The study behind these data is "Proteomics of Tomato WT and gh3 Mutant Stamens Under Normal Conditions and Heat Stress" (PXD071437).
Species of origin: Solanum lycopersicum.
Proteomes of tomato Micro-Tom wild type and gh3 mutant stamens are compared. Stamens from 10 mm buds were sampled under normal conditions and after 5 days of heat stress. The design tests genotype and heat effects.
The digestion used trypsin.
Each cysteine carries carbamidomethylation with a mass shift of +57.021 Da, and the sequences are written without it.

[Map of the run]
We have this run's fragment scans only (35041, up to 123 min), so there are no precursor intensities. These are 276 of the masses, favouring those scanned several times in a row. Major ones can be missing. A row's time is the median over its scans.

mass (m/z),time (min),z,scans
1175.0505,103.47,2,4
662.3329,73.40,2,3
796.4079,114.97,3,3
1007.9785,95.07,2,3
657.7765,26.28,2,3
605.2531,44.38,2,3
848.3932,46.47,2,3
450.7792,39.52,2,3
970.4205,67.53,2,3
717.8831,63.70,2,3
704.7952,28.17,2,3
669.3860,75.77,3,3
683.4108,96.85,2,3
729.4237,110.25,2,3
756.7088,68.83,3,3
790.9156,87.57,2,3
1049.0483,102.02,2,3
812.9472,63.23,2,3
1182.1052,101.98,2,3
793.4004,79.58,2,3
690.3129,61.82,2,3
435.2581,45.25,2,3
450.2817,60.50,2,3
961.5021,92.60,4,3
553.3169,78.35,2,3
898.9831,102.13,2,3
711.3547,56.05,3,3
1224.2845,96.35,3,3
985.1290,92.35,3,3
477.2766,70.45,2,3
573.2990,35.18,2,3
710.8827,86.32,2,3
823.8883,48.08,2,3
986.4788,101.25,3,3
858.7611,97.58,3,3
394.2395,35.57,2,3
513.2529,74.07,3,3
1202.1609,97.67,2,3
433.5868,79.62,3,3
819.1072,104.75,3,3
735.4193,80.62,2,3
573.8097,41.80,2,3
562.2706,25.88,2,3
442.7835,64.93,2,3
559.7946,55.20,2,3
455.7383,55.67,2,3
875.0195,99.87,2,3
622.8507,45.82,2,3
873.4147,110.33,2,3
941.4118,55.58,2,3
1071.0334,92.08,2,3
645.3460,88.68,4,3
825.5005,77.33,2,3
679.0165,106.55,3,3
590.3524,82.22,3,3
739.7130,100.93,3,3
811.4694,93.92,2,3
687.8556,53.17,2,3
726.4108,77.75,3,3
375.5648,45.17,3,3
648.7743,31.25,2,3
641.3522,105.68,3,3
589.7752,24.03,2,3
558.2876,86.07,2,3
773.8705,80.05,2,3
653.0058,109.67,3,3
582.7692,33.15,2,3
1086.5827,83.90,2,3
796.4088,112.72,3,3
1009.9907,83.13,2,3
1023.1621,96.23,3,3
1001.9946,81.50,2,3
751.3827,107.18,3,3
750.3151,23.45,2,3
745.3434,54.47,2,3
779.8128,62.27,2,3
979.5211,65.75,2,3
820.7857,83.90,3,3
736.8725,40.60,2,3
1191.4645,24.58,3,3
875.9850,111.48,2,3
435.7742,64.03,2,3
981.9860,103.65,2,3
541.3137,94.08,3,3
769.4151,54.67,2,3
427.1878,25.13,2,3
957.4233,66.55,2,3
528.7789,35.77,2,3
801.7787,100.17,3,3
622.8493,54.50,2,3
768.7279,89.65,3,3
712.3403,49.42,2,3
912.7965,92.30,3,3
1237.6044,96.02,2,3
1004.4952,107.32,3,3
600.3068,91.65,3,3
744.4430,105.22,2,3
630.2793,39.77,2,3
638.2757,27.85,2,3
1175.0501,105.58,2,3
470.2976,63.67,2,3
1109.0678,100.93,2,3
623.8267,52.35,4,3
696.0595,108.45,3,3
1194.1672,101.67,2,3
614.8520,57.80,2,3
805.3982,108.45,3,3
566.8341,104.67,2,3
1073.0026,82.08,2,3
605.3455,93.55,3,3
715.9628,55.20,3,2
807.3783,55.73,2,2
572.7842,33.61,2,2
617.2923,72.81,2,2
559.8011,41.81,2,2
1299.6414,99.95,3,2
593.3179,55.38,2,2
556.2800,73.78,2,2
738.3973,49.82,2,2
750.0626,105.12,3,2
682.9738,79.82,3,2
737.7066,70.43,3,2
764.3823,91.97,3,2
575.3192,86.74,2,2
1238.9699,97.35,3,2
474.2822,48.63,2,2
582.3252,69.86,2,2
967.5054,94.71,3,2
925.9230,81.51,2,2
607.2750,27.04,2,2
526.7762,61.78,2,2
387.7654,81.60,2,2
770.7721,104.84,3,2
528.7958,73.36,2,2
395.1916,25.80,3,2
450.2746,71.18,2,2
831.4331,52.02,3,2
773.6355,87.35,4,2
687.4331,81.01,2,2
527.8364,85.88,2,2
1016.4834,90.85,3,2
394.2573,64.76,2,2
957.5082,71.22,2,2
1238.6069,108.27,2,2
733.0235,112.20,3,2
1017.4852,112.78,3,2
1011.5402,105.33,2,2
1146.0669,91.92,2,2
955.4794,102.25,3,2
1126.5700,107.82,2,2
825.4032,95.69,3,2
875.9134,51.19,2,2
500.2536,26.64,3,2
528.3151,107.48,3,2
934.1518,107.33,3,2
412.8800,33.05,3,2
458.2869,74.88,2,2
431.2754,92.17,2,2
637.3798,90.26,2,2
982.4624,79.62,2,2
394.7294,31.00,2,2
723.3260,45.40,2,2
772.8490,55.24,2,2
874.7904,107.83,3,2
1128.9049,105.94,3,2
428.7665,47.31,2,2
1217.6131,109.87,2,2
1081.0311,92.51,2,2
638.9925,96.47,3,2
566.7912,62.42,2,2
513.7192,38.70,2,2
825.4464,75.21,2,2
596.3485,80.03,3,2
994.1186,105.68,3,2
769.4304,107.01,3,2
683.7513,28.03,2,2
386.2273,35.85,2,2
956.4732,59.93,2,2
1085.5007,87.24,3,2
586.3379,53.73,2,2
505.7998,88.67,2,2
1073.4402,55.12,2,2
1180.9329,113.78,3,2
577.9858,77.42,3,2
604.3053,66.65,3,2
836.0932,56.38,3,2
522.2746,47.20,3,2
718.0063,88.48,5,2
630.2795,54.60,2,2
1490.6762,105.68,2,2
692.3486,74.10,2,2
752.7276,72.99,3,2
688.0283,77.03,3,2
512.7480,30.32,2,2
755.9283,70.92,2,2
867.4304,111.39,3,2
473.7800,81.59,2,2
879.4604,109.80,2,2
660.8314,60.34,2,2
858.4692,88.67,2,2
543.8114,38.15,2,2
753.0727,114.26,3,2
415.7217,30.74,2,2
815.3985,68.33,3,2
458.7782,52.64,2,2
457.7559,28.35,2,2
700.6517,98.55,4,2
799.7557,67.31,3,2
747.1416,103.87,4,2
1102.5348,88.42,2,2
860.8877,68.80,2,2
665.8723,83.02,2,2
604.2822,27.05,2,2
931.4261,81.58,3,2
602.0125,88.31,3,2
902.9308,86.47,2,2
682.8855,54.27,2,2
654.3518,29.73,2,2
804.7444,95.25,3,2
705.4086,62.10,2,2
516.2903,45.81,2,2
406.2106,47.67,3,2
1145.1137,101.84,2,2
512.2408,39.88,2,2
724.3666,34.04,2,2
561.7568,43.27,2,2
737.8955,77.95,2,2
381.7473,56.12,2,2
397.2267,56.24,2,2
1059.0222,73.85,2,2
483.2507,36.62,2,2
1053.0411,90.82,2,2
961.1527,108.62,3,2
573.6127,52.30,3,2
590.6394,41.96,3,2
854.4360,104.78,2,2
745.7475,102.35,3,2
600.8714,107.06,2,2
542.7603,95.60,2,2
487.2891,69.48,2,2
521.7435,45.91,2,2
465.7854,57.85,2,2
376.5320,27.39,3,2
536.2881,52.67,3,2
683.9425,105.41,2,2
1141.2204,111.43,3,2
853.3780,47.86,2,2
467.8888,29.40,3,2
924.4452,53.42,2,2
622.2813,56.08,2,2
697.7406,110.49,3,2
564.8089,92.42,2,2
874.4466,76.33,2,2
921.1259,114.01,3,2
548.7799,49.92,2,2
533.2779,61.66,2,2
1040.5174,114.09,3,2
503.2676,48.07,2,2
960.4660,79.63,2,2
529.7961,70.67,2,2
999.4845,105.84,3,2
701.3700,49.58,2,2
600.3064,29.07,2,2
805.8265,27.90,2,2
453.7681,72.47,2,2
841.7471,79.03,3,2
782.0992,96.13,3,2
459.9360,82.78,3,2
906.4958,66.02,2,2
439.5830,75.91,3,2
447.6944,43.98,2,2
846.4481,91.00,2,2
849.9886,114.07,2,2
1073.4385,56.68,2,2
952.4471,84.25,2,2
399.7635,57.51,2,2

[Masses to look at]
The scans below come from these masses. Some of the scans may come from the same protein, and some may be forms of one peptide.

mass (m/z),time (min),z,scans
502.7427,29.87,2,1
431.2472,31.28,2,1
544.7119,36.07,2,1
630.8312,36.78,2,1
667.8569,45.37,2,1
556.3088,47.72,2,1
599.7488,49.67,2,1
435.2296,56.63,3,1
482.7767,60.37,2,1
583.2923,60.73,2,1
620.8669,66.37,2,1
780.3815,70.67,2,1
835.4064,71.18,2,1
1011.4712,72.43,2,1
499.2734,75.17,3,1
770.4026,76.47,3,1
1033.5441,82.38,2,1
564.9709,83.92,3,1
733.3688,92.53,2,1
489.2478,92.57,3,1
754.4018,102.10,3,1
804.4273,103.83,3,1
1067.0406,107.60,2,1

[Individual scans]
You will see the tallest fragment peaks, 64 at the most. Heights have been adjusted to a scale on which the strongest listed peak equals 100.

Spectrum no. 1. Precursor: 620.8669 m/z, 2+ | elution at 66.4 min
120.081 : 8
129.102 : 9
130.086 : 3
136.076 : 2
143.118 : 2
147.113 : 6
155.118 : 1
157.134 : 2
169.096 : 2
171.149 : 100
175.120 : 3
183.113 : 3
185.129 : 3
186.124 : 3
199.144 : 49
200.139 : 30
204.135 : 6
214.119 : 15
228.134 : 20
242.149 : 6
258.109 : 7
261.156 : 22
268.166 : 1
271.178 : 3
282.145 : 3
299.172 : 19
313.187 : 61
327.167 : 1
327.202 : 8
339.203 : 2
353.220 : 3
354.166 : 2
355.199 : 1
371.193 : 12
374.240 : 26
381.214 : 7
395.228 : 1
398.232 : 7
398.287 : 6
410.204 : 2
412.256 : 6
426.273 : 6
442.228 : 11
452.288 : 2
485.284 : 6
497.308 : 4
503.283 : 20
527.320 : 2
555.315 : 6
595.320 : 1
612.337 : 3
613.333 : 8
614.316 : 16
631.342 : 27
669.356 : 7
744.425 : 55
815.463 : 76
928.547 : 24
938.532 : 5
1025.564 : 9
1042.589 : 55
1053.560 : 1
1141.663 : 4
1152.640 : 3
Ions assigned:
m/z 147.113: y1+ +K
m/z 204.135: y2+ +G
m/z 261.156: y3+ +G
m/z 374.240: y4+ +L
m/z 503.283: y5+ +E
m/z 631.342: y6+ +Q
m/z 744.425: y7+ +I
m/z 815.463: y8+ +A
m/z 928.547: y9+ +L
m/z 1042.589: y10+ +N
m/z 1141.663: y11+ +V
m/z 199.144: b2+ +VV
m/z 313.187: b3+ +N
m/z 426.273: b4+ +L
m/z 497.308: b5+ +A
m/z 129.102: y1-H2O+
m/z 130.086: y1-NH3+
m/z 186.124: y2-H2O+
m/z 613.333: y6-H2O+
m/z 614.316: y6-NH3+
m/z 1025.564: y10-NH3+
m/z 171.149: a2+
m/z 157.134: internal LA-CO
m/z 185.129: internal LA
m/z 200.139: internal NL-CO
m/z 214.119: internal VN
m/z 228.134: internal NL
m/z 242.149: internal IQ
m/z 258.109: internal QE
m/z 299.172: internal NLA
m/z 327.202: internal VNL
m/z 371.193: internal IQE
m/z 412.256: internal NLAI
m/z 442.228: internal AIQE
Plausible peptides:
- VVNLAIQELGGK | 0.99
Protein: Lactoylglutathione lyase (LOC101251054, A0A3Q7FS97)

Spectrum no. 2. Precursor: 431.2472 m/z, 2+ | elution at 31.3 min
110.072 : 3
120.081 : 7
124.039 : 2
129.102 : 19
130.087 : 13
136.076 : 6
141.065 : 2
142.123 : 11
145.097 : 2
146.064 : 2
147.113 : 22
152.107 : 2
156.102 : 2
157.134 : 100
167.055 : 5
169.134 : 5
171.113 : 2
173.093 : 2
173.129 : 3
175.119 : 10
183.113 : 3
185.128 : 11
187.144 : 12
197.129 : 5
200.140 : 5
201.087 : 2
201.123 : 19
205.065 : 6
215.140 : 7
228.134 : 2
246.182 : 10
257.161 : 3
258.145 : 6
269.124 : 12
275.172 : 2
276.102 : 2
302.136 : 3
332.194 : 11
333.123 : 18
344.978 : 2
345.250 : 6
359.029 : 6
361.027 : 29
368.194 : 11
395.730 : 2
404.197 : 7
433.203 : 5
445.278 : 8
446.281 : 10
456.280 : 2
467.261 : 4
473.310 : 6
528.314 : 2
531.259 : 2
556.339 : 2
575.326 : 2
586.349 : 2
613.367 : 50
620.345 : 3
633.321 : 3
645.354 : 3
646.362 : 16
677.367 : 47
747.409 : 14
Ions assigned:
m/z 147.113: y1+ +K
m/z 246.182: y2+ +V
m/z 345.250: y3+ +V
m/z 473.310: y4+ +Q
m/z 620.345: y5+ +M[+15.9949]
m/z 677.367: y6+ +G
m/z 395.730: y7++ +L
m/z 185.128: b2+ +AL
m/z 129.102: y1-H2O+
m/z 130.087: y1-NH3+
m/z 456.280: y4-NH3+
m/z 613.367: y6-CH4SO+
m/z 157.134: a2+
m/z 333.123: internal GM[+15.9949]Q
Plausible peptides:
- ALGM[+15.9949]QVVK | 0.99
Protein: Lactoylglutathione lyase (LOC101251054, A0A3Q7FS97)

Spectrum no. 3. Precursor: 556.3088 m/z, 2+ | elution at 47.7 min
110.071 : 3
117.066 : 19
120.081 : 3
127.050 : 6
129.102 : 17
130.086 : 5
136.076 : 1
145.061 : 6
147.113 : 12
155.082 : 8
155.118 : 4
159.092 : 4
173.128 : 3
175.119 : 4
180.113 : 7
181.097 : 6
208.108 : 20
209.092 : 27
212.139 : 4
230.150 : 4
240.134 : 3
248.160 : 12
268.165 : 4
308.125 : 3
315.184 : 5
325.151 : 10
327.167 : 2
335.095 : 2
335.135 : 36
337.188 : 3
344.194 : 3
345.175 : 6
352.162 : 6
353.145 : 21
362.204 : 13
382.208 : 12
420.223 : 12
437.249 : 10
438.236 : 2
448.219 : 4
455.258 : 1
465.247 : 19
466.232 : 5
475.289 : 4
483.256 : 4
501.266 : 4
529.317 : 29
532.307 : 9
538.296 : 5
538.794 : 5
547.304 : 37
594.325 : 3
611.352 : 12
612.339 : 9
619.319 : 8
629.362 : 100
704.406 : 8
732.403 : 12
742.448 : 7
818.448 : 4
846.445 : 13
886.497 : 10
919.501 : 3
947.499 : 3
Ions assigned:
m/z 147.113: y1+ +K
m/z 248.160: y2+ +T
m/z 362.204: y3+ +N
m/z 475.289: y4+ +L
m/z 532.307: y5+ +G
m/z 629.362: y6+ +P
m/z 315.184: y6++
m/z 742.448: y7+ +I
m/z 886.497: y9+ +GS
m/z 483.256: b5+
m/z 129.102: y1-H2O+
m/z 130.086: y1-NH3+
m/z 230.150: y2-H2O+
m/z 344.194: y3-H2O+
m/z 345.175: y3-NH3+
m/z 611.352: y6-H2O+
m/z 612.339: y6-NH3+
m/z 208.108: b2-H2O+
m/z 209.092: b2-NH3+
m/z 352.162: b4-H2O+
m/z 353.145: b4-NH3+
m/z 465.247: b5-H2O+
m/z 466.232: b5-NH3+
m/z 619.319: b7-H2O+
m/z 732.403: b8-H2O+
m/z 846.445: b9-H2O+
m/z 947.499: b10-H2O+
m/z 455.258: a5+
m/z 547.304: parent-H2O++
m/z 117.066: internal GS-CO
m/z 127.050: internal GS-H2O
m/z 145.061: internal GS
m/z 155.082: internal PG
m/z 268.165: internal IPG
m/z 382.208: internal PGLN
Plausible peptides:
- QPGSIPGLNTK | 0.99
Protein: Lactoylglutathione lyase (LOC101251054, A0A3Q7FS97)

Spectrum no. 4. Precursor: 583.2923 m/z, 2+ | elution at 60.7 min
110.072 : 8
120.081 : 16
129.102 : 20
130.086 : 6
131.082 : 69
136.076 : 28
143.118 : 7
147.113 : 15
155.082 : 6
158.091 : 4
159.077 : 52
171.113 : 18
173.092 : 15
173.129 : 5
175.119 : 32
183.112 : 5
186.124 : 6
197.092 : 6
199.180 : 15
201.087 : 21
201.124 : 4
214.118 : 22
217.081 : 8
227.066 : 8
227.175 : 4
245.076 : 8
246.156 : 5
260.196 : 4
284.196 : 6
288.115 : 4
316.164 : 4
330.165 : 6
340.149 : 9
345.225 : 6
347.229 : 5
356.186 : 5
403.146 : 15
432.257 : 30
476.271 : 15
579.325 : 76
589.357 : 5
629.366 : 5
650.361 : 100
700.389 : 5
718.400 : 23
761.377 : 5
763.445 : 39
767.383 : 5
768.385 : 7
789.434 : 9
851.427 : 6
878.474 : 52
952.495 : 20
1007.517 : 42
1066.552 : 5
Ions assigned:
m/z 175.119: y1+ +R
m/z 246.156: y2+ +A
m/z 345.225: y3+ +V
m/z 432.257: y4+ +S
m/z 579.325: y5+ +F
m/z 650.361: y6+ +A
m/z 763.445: y7+ +L
m/z 878.474: y8+ +D
m/z 1007.517: y9+ +E
m/z 159.077: b2+ +SA
m/z 288.115: b3+ +E
m/z 403.146: b4+ +D
m/z 158.091: y1-NH3+
m/z 131.082: a2+
m/z 143.118: internal VA-CO
m/z 171.113: internal VA
m/z 173.092: internal AE-CO
m/z 201.087: internal AE
m/z 217.081: internal ED-CO
m/z 227.066: internal ED-H2O
m/z 245.076: internal ED
m/z 120.081: immonium F
Plausible peptides:
- SAEDLAFSVAR | 0.90
Protein: a variant or close relative of Beta-galactosidase (LOC101247762, A0A3Q7JCY0)

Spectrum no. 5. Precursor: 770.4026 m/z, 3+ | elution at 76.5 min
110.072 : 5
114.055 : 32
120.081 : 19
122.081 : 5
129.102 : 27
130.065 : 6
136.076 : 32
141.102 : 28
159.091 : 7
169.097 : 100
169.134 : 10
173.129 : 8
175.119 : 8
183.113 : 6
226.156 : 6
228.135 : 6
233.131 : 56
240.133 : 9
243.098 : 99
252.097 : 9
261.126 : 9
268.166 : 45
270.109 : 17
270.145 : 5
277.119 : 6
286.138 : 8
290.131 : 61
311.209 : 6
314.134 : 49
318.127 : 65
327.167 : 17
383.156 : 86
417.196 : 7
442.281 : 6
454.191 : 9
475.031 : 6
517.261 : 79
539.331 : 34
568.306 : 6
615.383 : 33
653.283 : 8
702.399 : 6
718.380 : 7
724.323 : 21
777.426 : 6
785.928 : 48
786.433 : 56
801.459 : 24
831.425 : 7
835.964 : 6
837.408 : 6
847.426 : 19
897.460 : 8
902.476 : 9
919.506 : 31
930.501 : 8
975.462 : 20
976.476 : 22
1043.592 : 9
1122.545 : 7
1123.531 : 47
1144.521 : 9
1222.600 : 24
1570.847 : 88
Ions assigned:
m/z 615.383: y5+
m/z 801.459: y6+ +W
m/z 930.501: y7+ +E
m/z 1043.592: y8+ +L
m/z 1570.847: y13+
m/z 785.928: y13++
m/z 919.506: y16++ +PAV
m/z 114.055: b1+ +[+42.0106]-A
m/z 243.098: b2+ +E
m/z 314.134: b3+ +A
m/z 129.102: y1-H2O+
m/z 383.156: b4-H2O+
m/z 454.191: b5-H2O+
m/z 286.138: a3+
m/z 240.133: internal APA
m/z 268.166: internal PAV
m/z 318.127: internal STE
m/z 327.167: internal ASAP
m/z 159.091: immonium W
m/z 786.433: y13++ M+1
Plausible peptides:
- [+42.0106]-AEASAPAVPSTELLEWPKKDK | 0.90
Protein: Lactoylglutathione lyase (LOC101251054, A0A3Q7FS97)

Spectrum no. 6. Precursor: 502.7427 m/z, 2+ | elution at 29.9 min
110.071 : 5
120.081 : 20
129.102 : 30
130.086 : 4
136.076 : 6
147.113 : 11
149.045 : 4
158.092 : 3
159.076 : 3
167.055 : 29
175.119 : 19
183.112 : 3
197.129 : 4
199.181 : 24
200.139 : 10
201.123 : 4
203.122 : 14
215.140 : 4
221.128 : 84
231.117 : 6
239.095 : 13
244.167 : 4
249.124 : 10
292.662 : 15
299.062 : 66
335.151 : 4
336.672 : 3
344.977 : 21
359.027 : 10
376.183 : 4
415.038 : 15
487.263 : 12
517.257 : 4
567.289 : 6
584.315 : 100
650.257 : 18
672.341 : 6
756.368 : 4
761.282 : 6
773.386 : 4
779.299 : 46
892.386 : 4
Ions assigned:
m/z 175.119: y1+ +R
m/z 487.263: y4+ +PSQ
m/z 584.315: y5+ +P
m/z 292.662: y5++
m/z 756.368: y7+ +GD
m/z 249.124: b2+ +TF
m/z 158.092: y1-NH3+
m/z 567.289: y5-NH3+
m/z 221.128: a2+
m/z 120.081: immonium F
Plausible peptides:
- TFGDPPSQR | 0.70
Protein: Beta-galactosidase (LOC101247762, A0A3Q7JCY0), if the peptide is right

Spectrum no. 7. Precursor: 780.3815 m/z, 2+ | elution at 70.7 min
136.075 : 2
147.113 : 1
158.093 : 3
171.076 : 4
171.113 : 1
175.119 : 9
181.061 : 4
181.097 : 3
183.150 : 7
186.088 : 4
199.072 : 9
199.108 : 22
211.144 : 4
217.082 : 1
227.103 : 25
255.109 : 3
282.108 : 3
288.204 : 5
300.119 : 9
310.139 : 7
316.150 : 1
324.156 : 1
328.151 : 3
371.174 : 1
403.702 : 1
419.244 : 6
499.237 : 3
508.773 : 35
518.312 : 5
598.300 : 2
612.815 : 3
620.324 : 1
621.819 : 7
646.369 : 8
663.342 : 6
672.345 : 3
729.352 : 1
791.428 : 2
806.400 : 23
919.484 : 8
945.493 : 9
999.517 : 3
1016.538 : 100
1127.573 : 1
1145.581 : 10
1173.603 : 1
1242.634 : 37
Ions assigned:
m/z 175.119: y1+ +R
m/z 288.204: y2+ +L
m/z 419.244: y3+ +M
m/z 518.312: y4+ +V
m/z 646.369: y5+ +Q
m/z 806.400: y6+ +C
m/z 403.702: y6++
m/z 919.484: y7+ +L
m/z 1016.538: y8+ +P
m/z 508.773: y8++
m/z 1145.581: y9+ +E
m/z 1242.634: y10+ +P
m/z 621.819: y10++
m/z 672.345: y11++ +T
m/z 217.082: b2+ +ES
m/z 158.093: y1-NH3+
m/z 999.517: y8-NH3+
m/z 1127.573: y9-H2O+
m/z 612.815: y10-H2O++
m/z 663.342: y11-H2O++
m/z 199.072: b2-H2O+
m/z 300.119: b3-H2O+
m/z 171.113: internal TP-CO
m/z 181.097: internal TP-H2O
m/z 183.150: internal PL-CO
m/z 199.108: internal TP
m/z 211.144: internal PL
m/z 227.103: internal PE
m/z 310.139: internal TPE-H2O
m/z 324.156: internal PEP
m/z 328.151: internal TPE
m/z 371.174: internal PLC
m/z 499.237: internal PLCQ
m/z 598.300: internal PLCQV
Plausible peptides:
- ESTPEPLCQVMLR | 0.99
Protein: Lactoylglutathione lyase (LOC101251054, A0A3Q7FS97)

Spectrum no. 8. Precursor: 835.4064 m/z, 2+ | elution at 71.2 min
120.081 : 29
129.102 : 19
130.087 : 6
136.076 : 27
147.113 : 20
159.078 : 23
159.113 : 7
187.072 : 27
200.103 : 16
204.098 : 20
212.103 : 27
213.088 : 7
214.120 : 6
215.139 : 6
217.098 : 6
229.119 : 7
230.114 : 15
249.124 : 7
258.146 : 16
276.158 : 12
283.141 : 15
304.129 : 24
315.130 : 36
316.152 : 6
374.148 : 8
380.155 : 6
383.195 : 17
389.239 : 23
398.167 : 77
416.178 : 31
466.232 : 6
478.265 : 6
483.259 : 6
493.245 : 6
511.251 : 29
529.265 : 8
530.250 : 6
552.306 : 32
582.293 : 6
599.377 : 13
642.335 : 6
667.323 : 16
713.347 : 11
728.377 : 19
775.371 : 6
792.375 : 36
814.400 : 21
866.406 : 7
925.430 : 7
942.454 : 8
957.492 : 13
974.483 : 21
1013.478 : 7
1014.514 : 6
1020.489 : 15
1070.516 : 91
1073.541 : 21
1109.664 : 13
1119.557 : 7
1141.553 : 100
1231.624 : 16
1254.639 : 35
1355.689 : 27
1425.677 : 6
Ions assigned:
m/z 147.113: y1+ +K
m/z 276.158: y2+ +E
m/z 389.239: y3+ +L
m/z 552.306: y4+ +Y
m/z 667.323: y5+ +D
m/z 814.400: y6+ +F
m/z 942.454: y7+ +Q
m/z 1070.516: y9+ +GA
m/z 1141.553: y10+ +A
m/z 1254.639: y11+ +L
m/z 1355.689: y12+ +T
m/z 187.072: b2+ +DA
m/z 315.130: b3+ +Q
m/z 416.178: b4+ +T
m/z 529.265: b5+ +L
m/z 129.102: y1-H2O+
m/z 130.087: y1-NH3+
m/z 258.146: y2-H2O+
m/z 925.430: y7-NH3+
m/z 398.167: b4-H2O+
m/z 511.251: b5-H2O+
m/z 582.293: b6-H2O+
m/z 159.078: a2+
m/z 200.103: internal AQ
m/z 212.103: internal QT-H2O
m/z 215.139: internal TL
m/z 230.114: internal QT
m/z 120.081: immonium F
m/z 136.076: immonium Y
Plausible peptides:
- DAQTLAGAQFDYLEK | 0.99
Protein: glutathione transferase (A0A3Q7HVQ8)

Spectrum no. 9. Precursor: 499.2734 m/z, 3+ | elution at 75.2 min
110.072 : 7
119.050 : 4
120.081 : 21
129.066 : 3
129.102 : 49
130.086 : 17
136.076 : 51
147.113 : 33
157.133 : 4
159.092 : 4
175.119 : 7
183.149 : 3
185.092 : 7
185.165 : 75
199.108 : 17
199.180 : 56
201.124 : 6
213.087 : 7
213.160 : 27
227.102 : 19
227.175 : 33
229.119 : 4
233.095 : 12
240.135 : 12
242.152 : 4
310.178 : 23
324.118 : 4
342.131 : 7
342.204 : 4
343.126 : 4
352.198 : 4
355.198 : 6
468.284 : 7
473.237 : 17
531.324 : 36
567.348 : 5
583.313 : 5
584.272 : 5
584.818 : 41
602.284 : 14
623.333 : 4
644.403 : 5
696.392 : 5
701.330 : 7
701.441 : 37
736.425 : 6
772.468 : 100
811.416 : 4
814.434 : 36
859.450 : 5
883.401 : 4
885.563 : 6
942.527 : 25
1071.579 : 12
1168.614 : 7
Ions assigned:
m/z 147.113: y1+ +K
m/z 310.178: y2+ +Y
m/z 473.237: y3+ +Y
m/z 602.284: y4+ +E
m/z 814.434: y6+ +LV
m/z 942.527: y7+ +K
m/z 1071.579: y8+ +E
m/z 1168.614: y9+ +P
m/z 584.818: y9++
m/z 213.160: b2+ +VL
m/z 129.102: y1-H2O+
m/z 130.086: y1-NH3+
m/z 584.272: y4-H2O+
m/z 185.165: a2+
m/z 185.092: internal DP-CO
m/z 199.108: internal PE-CO
m/z 201.124: internal LD-CO
m/z 213.087: internal DP
m/z 227.102: internal PE
m/z 229.119: internal LD
m/z 324.118: internal DPE-H2O
m/z 342.131: internal DPE
m/z 342.204: internal LVE
m/z 355.198: internal PEK
m/z 468.284: internal PEKL
m/z 567.348: internal PEKLV
m/z 696.392: internal PEKLVE
m/z 136.076: immonium Y
Plausible peptides:
- VLDPEKLVEYYK | 0.99
Protein: glutathione transferase (A0A3Q7HVQ8)

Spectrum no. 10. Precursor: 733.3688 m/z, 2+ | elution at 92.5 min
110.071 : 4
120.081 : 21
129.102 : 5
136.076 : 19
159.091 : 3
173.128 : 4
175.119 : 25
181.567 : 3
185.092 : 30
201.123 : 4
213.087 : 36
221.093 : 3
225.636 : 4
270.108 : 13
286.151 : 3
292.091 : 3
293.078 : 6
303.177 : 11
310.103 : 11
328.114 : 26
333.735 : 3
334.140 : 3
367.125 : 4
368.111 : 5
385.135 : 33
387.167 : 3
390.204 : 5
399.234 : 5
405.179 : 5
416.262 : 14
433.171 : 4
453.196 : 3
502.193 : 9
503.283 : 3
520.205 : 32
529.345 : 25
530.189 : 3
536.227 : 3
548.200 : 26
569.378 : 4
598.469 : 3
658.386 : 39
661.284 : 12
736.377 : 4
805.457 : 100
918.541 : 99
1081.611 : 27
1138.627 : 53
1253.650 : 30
Ions assigned:
m/z 175.119: y1+ +R
m/z 303.177: y2+ +Q
m/z 416.262: y3+ +I
m/z 529.345: y4+ +I
m/z 658.386: y5+ +E
m/z 805.457: y6+ +F
m/z 918.541: y7+ +L
m/z 1081.611: y8+ +Y
m/z 1138.627: y9+ +G
m/z 1253.650: y10+ +D
m/z 213.087: b2+ +DP
m/z 328.114: b3+ +D
m/z 385.135: b4+ +G
m/z 548.200: b5+ +Y
m/z 661.284: b6+ +L
m/z 286.151: y2-NH3+
m/z 399.234: y3-NH3+
m/z 310.103: b3-H2O+
m/z 367.125: b4-H2O+
m/z 530.189: b5-H2O+
m/z 185.092: a2+
m/z 520.205: a5+
m/z 221.093: internal GY
m/z 270.108: internal PDG
m/z 390.204: internal LFE
m/z 433.171: internal PDGY
m/z 503.283: internal LFEI
m/z 120.081: immonium F
m/z 136.076: immonium Y
Plausible peptides:
- DPDGYLFEIIQR | 0.99
Protein: Lactoylglutathione lyase (LOC101251054, A0A3Q7FS97)

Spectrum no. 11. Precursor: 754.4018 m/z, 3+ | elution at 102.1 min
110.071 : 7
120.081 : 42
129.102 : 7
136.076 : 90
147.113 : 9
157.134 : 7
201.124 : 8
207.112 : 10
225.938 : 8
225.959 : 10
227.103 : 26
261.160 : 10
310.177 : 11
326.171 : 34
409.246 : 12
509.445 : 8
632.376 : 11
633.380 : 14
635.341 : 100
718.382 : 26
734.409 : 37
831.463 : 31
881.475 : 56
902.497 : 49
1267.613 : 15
Ions assigned:
m/z 147.113: y1+ +K
m/z 310.177: y2+ +Y
m/z 409.246: y3+ +V
m/z 635.341: y5+ +PE
m/z 734.409: y6+ +V
m/z 881.475: y7+ +F
m/z 718.382: b6+
m/z 831.463: b7+ +I
m/z 902.497: b8+ +A
m/z 1267.613: b11+ +YSD
m/z 129.102: y1-H2O+
m/z 227.103: internal PE
m/z 261.160: internal IF
m/z 326.171: internal VPE
m/z 120.081: immonium F
m/z 136.076: immonium Y
Plausible peptides:
- KFAEELIAYSDIFVPEVYK | 0.90
Protein: glutathione transferase (A0A3Q7HVQ8)

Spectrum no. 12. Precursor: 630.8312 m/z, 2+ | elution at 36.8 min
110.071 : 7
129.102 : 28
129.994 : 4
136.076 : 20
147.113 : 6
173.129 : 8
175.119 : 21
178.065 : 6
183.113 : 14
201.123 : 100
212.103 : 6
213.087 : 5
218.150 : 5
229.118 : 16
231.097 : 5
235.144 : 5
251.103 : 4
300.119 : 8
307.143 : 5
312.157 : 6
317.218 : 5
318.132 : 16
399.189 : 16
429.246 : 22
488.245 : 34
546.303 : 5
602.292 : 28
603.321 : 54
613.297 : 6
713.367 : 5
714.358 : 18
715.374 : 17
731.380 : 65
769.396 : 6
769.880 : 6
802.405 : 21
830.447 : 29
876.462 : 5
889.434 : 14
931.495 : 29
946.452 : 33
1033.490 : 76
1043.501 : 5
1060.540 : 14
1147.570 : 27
Ions assigned:
m/z 175.119: y1+ +R
m/z 546.303: y5+
m/z 603.321: y6+ +G
m/z 731.380: y7+ +Q
m/z 830.447: y8+ +V
m/z 931.495: y9+ +T
m/z 1060.540: y10+ +E
m/z 1147.570: y11+ +S
m/z 201.123: b2+ +IS
m/z 713.367: y7-H2O+
m/z 714.358: y7-NH3+
m/z 183.113: b2-H2O+
m/z 312.157: b3-H2O+
m/z 173.129: a2+
m/z 213.087: internal ET-H2O
m/z 231.097: internal ET
m/z 300.119: internal SET-H2O
m/z 318.132: internal SET
Plausible peptides:
- ISETVQGGLSNR | 0.99
Protein: PRA1 family protein (LOC101245109, A0A3Q7JE05)
Another precursor seems to contribute: DISGSSINPSER (2+, m/z 631.30): b2+ 229.118, y4+ 488.245, y5+ 602.292, y6+ 715.374, y7+ 802.405, y8+ 889.434, y10+ 1033.490

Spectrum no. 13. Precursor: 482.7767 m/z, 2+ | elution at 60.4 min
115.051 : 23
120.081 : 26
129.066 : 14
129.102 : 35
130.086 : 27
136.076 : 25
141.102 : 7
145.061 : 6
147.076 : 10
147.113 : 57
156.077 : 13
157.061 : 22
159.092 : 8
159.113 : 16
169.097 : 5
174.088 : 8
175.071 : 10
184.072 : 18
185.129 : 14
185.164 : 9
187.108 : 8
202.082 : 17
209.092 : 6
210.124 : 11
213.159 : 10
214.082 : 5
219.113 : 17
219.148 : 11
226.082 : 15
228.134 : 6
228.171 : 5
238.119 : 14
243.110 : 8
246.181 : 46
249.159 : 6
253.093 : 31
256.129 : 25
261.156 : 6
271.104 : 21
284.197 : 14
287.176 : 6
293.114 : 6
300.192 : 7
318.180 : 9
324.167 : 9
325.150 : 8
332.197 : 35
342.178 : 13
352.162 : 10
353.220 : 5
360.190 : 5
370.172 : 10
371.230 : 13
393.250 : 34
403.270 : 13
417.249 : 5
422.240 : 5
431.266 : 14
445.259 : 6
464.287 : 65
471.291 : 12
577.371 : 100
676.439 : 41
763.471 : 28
Ions assigned:
m/z 147.113: y1+ +K
m/z 246.181: y2+ +V
m/z 393.250: y3+ +F
m/z 464.287: y4+ +A
m/z 577.371: y5+ +I
m/z 676.439: y6+ +V
m/z 763.471: y7+ +S
m/z 115.051: b2+ +GG
m/z 202.082: b3+ +S
m/z 129.102: y1-H2O+
m/z 130.086: y1-NH3+
m/z 228.171: y2-H2O+
m/z 445.259: y9-H2O++
m/z 184.072: b3-H2O+
m/z 271.104: b4-H2O+
m/z 370.172: b5-H2O+
m/z 174.088: a3+
m/z 145.061: internal GS
m/z 147.076: internal SS-CO
m/z 157.061: internal SS-H2O
m/z 159.113: internal SV-CO
m/z 169.097: internal SV-H2O
m/z 175.071: internal SS
m/z 185.129: internal IA
m/z 185.164: internal VI-CO
m/z 187.108: internal SV
m/z 213.159: internal VI
m/z 219.113: internal AF
m/z 284.197: internal VIA
m/z 300.192: internal SVI
m/z 318.180: internal AFV
m/z 332.197: internal IAF
m/z 371.230: internal SVIA
m/z 431.266: internal VIAF
m/z 120.081: immonium F
Plausible peptides:
- GGSSVIAFVK | 0.99
Protein: Lactoylglutathione lyase (LOC101251054, A0A3Q7FS97)

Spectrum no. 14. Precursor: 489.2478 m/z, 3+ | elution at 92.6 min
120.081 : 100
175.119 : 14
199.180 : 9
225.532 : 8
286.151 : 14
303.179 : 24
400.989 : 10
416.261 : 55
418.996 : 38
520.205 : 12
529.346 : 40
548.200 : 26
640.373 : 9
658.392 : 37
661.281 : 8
The same neutral mass as scan 10, at another charge and at about the same time. Shared peaks include that scan's b5+, b6+, y1+, y2+, y3+, y4+ and y5+.
Ions assigned:
m/z 175.119: y1+ +R
m/z 303.179: y2+ +Q
m/z 416.261: y3+ +I
m/z 529.346: y4+ +I
m/z 658.392: y5+ +E
m/z 548.200: b5+
m/z 661.281: b6+ +L
m/z 286.151: y2-NH3+
m/z 640.373: y5-H2O+
m/z 520.205: a5+
m/z 120.081: immonium F
Plausible peptides:
- DPDGYLFEIIQR | 0.99
Protein: Lactoylglutathione lyase (LOC101251054, A0A3Q7FS97)

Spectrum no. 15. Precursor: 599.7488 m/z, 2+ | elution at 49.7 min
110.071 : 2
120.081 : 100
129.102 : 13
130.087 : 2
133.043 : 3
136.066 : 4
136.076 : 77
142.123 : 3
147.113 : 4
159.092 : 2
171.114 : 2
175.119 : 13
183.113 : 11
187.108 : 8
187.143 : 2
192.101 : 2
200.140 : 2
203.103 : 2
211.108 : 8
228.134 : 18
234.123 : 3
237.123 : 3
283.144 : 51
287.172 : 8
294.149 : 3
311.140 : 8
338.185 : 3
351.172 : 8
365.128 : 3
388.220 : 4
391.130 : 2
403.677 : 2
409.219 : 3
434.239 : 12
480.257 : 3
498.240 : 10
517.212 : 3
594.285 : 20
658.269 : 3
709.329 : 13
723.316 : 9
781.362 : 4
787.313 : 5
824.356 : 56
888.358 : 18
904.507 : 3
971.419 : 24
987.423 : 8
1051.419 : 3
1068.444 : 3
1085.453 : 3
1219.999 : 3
Ions assigned:
m/z 147.113: y1+ +K
m/z 294.149: y2+ +M[+15.9949]
m/z 351.172: y3+ +G
m/z 498.240: y4+ +F
m/z 658.269: y5+ +C
m/z 787.313: y6+ +E
m/z 888.358: y7+ +T
m/z 1051.419: y8+ +Y
m/z 311.140: b2+ +FY
m/z 129.102: y1-H2O+
m/z 130.087: y1-NH3+
m/z 287.172: y3-CH4SO+
m/z 434.239: y4-CH4SO+
m/z 723.316: y6-CH4SO+
m/z 987.423: y8-CH4SO+
m/z 517.212: y8-H2O++
m/z 283.144: a2+
m/z 365.128: internal CFG
m/z 391.130: internal TEC
m/z 120.081: immonium F
m/z 133.043: immonium C(cam)
m/z 136.076: immonium Y
Plausible peptides:
- FYTECFGM[+15.9949]K | 0.99
Protein: Lactoylglutathione lyase (LOC101251054, A0A3Q7FS97)
Another precursor seems to contribute: LNFDDNAAYR (2+, m/z 599.78): y1+ 175.119, b2+ 228.134, y2+ 338.185, y3+ 409.219, y4+ 480.257, y6+ 709.329, y7+ 824.356, y8+ 971.419

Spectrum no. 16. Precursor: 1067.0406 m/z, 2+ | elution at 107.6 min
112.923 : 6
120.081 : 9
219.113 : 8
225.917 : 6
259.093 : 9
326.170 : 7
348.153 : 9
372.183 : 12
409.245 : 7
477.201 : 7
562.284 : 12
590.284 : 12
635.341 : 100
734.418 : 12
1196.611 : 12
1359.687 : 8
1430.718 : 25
Compared with scan 11, this peptide measures about 128.12 Da lighter. Recurring here: that scan's y3+, y5+ and y6+.
Ions assigned:
m/z 409.245: y3+ +VYK
m/z 635.341: y5+ +PE
m/z 734.418: y6+ +V
m/z 1196.611: y10+
m/z 1359.687: y11+ +Y
m/z 1430.718: y12+ +A
m/z 219.113: b2+ +FA
m/z 348.153: b3+ +E
m/z 477.201: b4+ +E
m/z 590.284: b5+ +L
m/z 562.284: a5+
m/z 259.093: internal EE
m/z 326.170: internal VPE
m/z 120.081: immonium F
Plausible peptides:
- FAEELIAYSDIFVPEVYK | 0.99
Protein: glutathione transferase (A0A3Q7HVQ8)

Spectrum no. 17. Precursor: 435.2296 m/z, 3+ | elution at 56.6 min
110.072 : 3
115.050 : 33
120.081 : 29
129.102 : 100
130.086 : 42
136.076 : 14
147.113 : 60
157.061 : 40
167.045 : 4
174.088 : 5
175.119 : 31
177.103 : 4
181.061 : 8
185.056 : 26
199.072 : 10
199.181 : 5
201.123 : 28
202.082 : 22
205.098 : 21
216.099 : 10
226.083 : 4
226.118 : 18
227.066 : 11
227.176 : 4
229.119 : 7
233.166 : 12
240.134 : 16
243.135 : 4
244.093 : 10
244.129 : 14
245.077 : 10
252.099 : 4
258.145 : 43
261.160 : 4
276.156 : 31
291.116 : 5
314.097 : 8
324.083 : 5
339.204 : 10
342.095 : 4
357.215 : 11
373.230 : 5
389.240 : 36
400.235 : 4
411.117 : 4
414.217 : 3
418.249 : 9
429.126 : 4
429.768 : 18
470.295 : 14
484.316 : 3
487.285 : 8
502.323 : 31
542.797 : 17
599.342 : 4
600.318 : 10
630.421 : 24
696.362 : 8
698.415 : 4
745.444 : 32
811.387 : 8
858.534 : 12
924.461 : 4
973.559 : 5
Ions assigned:
m/z 147.113: y1+ +K
m/z 276.156: y2+ +E
m/z 389.240: y3+ +L
m/z 502.323: y4+ +L
m/z 630.421: y5+ +K
m/z 745.444: y6+ +D
m/z 373.230: y6++
m/z 858.534: y7+ +L
m/z 429.768: y7++
m/z 973.559: y8+ +D
m/z 487.285: y8++
m/z 202.082: b2+ +SN
m/z 129.102: y1-H2O+
m/z 130.086: y1-NH3+
m/z 258.145: y2-H2O+
m/z 484.316: y4-H2O+
m/z 542.797: y9-H2O++
m/z 600.318: y10-NH3++
m/z 185.056: b2-NH3+
m/z 314.097: b3-NH3+
m/z 429.126: b4-NH3+
m/z 174.088: a2+
m/z 199.181: internal LL-CO
m/z 201.123: internal DL-CO
m/z 216.099: internal NE-CO
m/z 226.083: internal NE-H2O
m/z 227.066: internal ED-H2O
m/z 227.176: internal LL
m/z 229.119: internal DL
m/z 243.135: internal LE
m/z 244.093: internal NE
m/z 244.129: internal DK
m/z 245.077: internal ED
m/z 357.215: internal LDK
m/z 470.295: internal LDKL
Plausible peptides:
- SNEDLDKLLEK | 0.99
Protein: Excitatory amino acid transporter (LOC101258498, A0A3Q7IAL3)

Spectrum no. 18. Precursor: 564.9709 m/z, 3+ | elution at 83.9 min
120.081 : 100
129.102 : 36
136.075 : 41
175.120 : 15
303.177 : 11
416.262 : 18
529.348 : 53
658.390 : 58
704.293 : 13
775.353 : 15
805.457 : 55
Against scan 10, this peptide measures about 227.17 Da heavier. The peaks in common include scan 10's y1+, y2+, y3+, y4+, y5+ and y6+. Moved by the same mass: that scan's b5+ to 775.353 (b7+ here).
Ions assigned:
m/z 175.120: y1+ +R
m/z 303.177: y2+ +Q
m/z 416.262: y3+ +I
m/z 529.348: y4+ +I
m/z 658.390: y5+ +E
m/z 805.457: y6+ +F
m/z 775.353: b7+
m/z 120.081: immonium F
m/z 136.075: immonium Y
Plausible peptides:
- VKDPDGYLFEIIQR | 0.98
Protein: Lactoylglutathione lyase (LOC101251054, A0A3Q7FS97)

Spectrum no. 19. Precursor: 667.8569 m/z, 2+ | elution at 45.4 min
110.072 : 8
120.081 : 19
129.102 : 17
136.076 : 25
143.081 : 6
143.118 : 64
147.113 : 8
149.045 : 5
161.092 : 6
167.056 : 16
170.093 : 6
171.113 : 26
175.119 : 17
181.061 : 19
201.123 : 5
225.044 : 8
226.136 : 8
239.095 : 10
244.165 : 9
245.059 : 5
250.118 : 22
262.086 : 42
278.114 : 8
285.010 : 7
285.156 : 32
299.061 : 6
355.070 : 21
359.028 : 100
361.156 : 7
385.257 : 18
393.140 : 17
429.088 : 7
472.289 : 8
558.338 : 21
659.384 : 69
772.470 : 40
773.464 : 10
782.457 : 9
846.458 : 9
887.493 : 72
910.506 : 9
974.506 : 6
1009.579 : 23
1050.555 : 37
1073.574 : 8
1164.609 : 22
Ions assigned:
m/z 147.113: y1+ +K
m/z 244.165: y2+ +P
m/z 558.338: y5+ +SAR
m/z 659.384: y6+ +T
m/z 772.470: y7+ +I
m/z 887.493: y8+ +D
m/z 1050.555: y9+ +Y
m/z 1164.609: y10+ +N
m/z 171.113: b2+ +GI
m/z 285.156: b3+ +N
m/z 129.102: y1-H2O+
m/z 143.118: a2+
m/z 250.118: internal NY-CO
m/z 278.114: internal NY
m/z 393.140: internal NYD
m/z 136.076: immonium Y
Plausible peptides:
- GINYDITSARPK | 0.99
Protein: glutathione transferase (A0A3Q7HVQ8)

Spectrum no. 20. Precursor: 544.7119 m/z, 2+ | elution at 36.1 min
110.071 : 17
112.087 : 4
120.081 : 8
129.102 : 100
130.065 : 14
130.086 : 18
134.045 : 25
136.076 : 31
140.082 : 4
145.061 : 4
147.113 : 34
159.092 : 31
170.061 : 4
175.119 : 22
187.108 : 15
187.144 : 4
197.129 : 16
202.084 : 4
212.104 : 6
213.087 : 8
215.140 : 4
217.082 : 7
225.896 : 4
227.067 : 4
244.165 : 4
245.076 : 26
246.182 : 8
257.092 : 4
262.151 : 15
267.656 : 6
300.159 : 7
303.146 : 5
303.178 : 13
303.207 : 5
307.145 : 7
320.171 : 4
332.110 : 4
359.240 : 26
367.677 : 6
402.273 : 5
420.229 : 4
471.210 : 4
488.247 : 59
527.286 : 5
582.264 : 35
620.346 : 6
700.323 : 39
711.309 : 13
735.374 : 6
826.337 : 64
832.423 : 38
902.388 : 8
Ions assigned:
m/z 134.045: y1+ +D
m/z 320.171: b2+ +RY
m/z 582.264: b4+ +FD
m/z 711.309: b5+ +E
m/z 826.337: b6+ +D
m/z 245.076: y2-H2O+
m/z 303.146: b2-NH3+
m/z 112.087: immonium R-NH3
m/z 120.081: immonium F
m/z 136.076: immonium Y
Plausible peptides:
- RYFDEDED | 0.98
Protein: Excitatory amino acid transporter (LOC101258498, A0A3Q7IAL3)

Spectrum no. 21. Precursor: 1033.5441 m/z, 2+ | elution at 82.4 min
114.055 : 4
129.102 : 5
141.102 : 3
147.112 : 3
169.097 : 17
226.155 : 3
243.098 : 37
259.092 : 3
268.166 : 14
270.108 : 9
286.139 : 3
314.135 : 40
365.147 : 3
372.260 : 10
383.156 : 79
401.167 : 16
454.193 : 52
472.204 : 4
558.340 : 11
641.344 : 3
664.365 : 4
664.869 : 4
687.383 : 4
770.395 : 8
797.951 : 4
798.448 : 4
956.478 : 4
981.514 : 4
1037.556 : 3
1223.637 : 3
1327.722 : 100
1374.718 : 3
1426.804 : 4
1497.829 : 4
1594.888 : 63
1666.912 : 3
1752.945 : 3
Compared with scan 5, this peptide measures about 243.11 Da lighter. Recurring here: scan 5's b1+, b2+ and b3+. Shifted by that mass, divided by the ion's charge: scan 5's y5+ to 372.260 (y3+ here), y6+ to 558.340 (y4+ here), y7+ to 687.383 (y5+ here), y13+ to 1327.722 (y11+ here), y13++ to 664.365 (y11++ here).
Ions assigned:
m/z 147.112: y1+ +K
m/z 372.260: y3+ +PK
m/z 558.340: y4+ +W
m/z 687.383: y5+ +E
m/z 1327.722: y11+
m/z 664.365: y11++
m/z 1426.804: y12+ +V
m/z 1497.829: y13+ +A
m/z 1594.888: y14+ +P
m/z 797.951: y14++
m/z 1752.945: y16+ +SA
m/z 114.055: b1+ +[+42.0106]-A
m/z 243.098: b2+ +E
m/z 314.135: b3+ +A
m/z 401.167: b4+ +S
m/z 472.204: b5+ +A
m/z 129.102: y1-H2O+
m/z 383.156: b4-H2O+
m/z 454.193: b5-H2O+
m/z 286.139: a3+
m/z 141.102: internal AP-CO
m/z 169.097: internal AP
m/z 226.155: internal PK
m/z 268.166: internal PAV
m/z 664.869: y11++ M+1
m/z 798.448: y14++ M+1
Plausible peptides:
- [+42.0106]-AEASAPAVPSTELLEWPKK | 0.99
Protein: Lactoylglutathione lyase (LOC101251054, A0A3Q7FS97)

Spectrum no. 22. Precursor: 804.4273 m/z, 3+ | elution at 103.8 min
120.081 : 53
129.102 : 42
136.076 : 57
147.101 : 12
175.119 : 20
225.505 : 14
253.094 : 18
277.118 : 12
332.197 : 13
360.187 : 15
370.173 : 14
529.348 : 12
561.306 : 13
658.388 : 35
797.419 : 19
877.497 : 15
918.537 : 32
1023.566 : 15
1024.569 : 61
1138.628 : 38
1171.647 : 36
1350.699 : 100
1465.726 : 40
Compared with scan 18, this peptide measures about 718.37 Da heavier. The peaks in common include that scan's y1+, y4+ and y5+.
Ions assigned:
m/z 175.119: y1+ +R
m/z 529.348: y4+ +IIQ
m/z 658.388: y5+ +E
m/z 918.537: y7+ +LF
m/z 1138.628: y9+ +GY
m/z 1350.699: y11+ +PD
m/z 1465.726: y12+ +D
m/z 797.419: y13++ +K
m/z 561.306: y9-NH3++
m/z 370.173: b5-H2O+
m/z 277.118: internal FE
m/z 332.197: internal IAF
m/z 120.081: immonium F
m/z 136.076: immonium Y
Plausible peptides:
- GGSSVIAFVKDPDGYLFEIIQR | 0.90
Protein: Lactoylglutathione lyase (LOC101251054, A0A3Q7FS97)

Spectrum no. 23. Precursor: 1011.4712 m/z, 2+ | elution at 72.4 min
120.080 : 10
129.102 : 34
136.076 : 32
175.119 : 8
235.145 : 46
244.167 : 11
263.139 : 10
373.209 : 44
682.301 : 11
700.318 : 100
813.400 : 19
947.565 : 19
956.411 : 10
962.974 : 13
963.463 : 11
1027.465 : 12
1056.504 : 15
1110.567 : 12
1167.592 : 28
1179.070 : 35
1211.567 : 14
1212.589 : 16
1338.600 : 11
Ions assigned:
m/z 373.209: y3+ +PEK
m/z 700.318: y6+ +PDD
m/z 813.400: y7+ +L
m/z 1110.567: y10+ +PSL
m/z 1167.592: y11+ +G
m/z 263.139: b2+ +YV
m/z 129.102: y1-H2O+
m/z 682.301: y6-H2O+
m/z 235.145: a2+
m/z 120.080: immonium F
m/z 136.076: immonium Y
Plausible peptides:
- YVDSNFEGPSLLPDDPEK | 0.90
Protein: glutathione transferase (A0A3Q7HVQ8)

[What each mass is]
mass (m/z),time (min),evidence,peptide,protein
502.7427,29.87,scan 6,TFGDPPSQR (uncertain),"Beta-galactosidase (A0A3Q7JCY0), if the peptide is right"
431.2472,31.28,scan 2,ALGM[+15.9949]QVVK,Lactoylglutathione lyase (A0A3Q7FS97)
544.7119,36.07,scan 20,RYFDEDED,Excitatory amino acid transporter (A0A3Q7IAL3)
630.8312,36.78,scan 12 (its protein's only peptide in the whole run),ISETVQGGLSNR,PRA1 family protein (A0A3Q7JE05) (rests on one peptide)
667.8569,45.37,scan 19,GINYDITSARPK,glutathione transferase (A0A3Q7HVQ8)
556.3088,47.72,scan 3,QPGSIPGLNTK,Lactoylglutathione lyase (A0A3Q7FS97)
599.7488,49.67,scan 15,FYTECFGM[+15.9949]K,Lactoylglutathione lyase (A0A3Q7FS97)
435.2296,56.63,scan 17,SNEDLDKLLEK,Excitatory amino acid transporter (A0A3Q7IAL3)
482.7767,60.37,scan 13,GGSSVIAFVK,Lactoylglutathione lyase (A0A3Q7FS97)
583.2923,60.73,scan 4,SAEDLAFSVAR,a variant or close relative of Beta-galactosidase (A0A3Q7JCY0)
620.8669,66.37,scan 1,VVNLAIQELGGK,Lactoylglutathione lyase (A0A3Q7FS97)
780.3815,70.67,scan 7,ESTPEPLCQVMLR,Lactoylglutathione lyase (A0A3Q7FS97)
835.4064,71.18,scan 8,DAQTLAGAQFDYLEK,glutathione transferase (A0A3Q7HVQ8)
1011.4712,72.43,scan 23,YVDSNFEGPSLLPDDPEK,glutathione transferase (A0A3Q7HVQ8)
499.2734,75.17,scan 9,VLDPEKLVEYYK,glutathione transferase (A0A3Q7HVQ8)
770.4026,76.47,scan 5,[+42.0106]-AEASAPAVPSTELLEWPKKDK,Lactoylglutathione lyase (A0A3Q7FS97)
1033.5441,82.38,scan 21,[+42.0106]-AEASAPAVPSTELLEWPKK,Lactoylglutathione lyase (A0A3Q7FS97)
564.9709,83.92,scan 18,VKDPDGYLFEIIQR,Lactoylglutathione lyase (A0A3Q7FS97)
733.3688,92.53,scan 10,DPDGYLFEIIQR,Lactoylglutathione lyase (A0A3Q7FS97)
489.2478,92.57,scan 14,DPDGYLFEIIQR,Lactoylglutathione lyase (A0A3Q7FS97)
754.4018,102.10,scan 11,KFAEELIAYSDIFVPEVYK,glutathione transferase (A0A3Q7HVQ8)
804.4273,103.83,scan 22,GGSSVIAFVKDPDGYLFEIIQR,Lactoylglutathione lyase (A0A3Q7FS97)
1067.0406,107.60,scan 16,FAEELIAYSDIFVPEVYK,glutathione transferase (A0A3Q7HVQ8)

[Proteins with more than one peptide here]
- Scans 1, 2, 3, 5, 7, 10, 13, 14, 15, 18, 21 and 22: 11 peptides of Lactoylglutathione lyase (LOC101251054, A0A3Q7FS97). These scans cover residues 2-22, 41-49, 127-161, 175-182, 240-251 and 255-265 of its 293 residues.
- Scans 8, 9, 11, 16, 19 and 23: 6 peptides of glutathione transferase (A0A3Q7HVQ8). These scans cover residues 98-115, 117-135, 140-154, 190-201 and 220-231 of its 1097 residues.
- Scans 17 and 20: 2 peptides of Excitatory amino acid transporter (LOC101258498, A0A3Q7IAL3). These scans cover residues 50-60 and 68-75 of its 75 residues.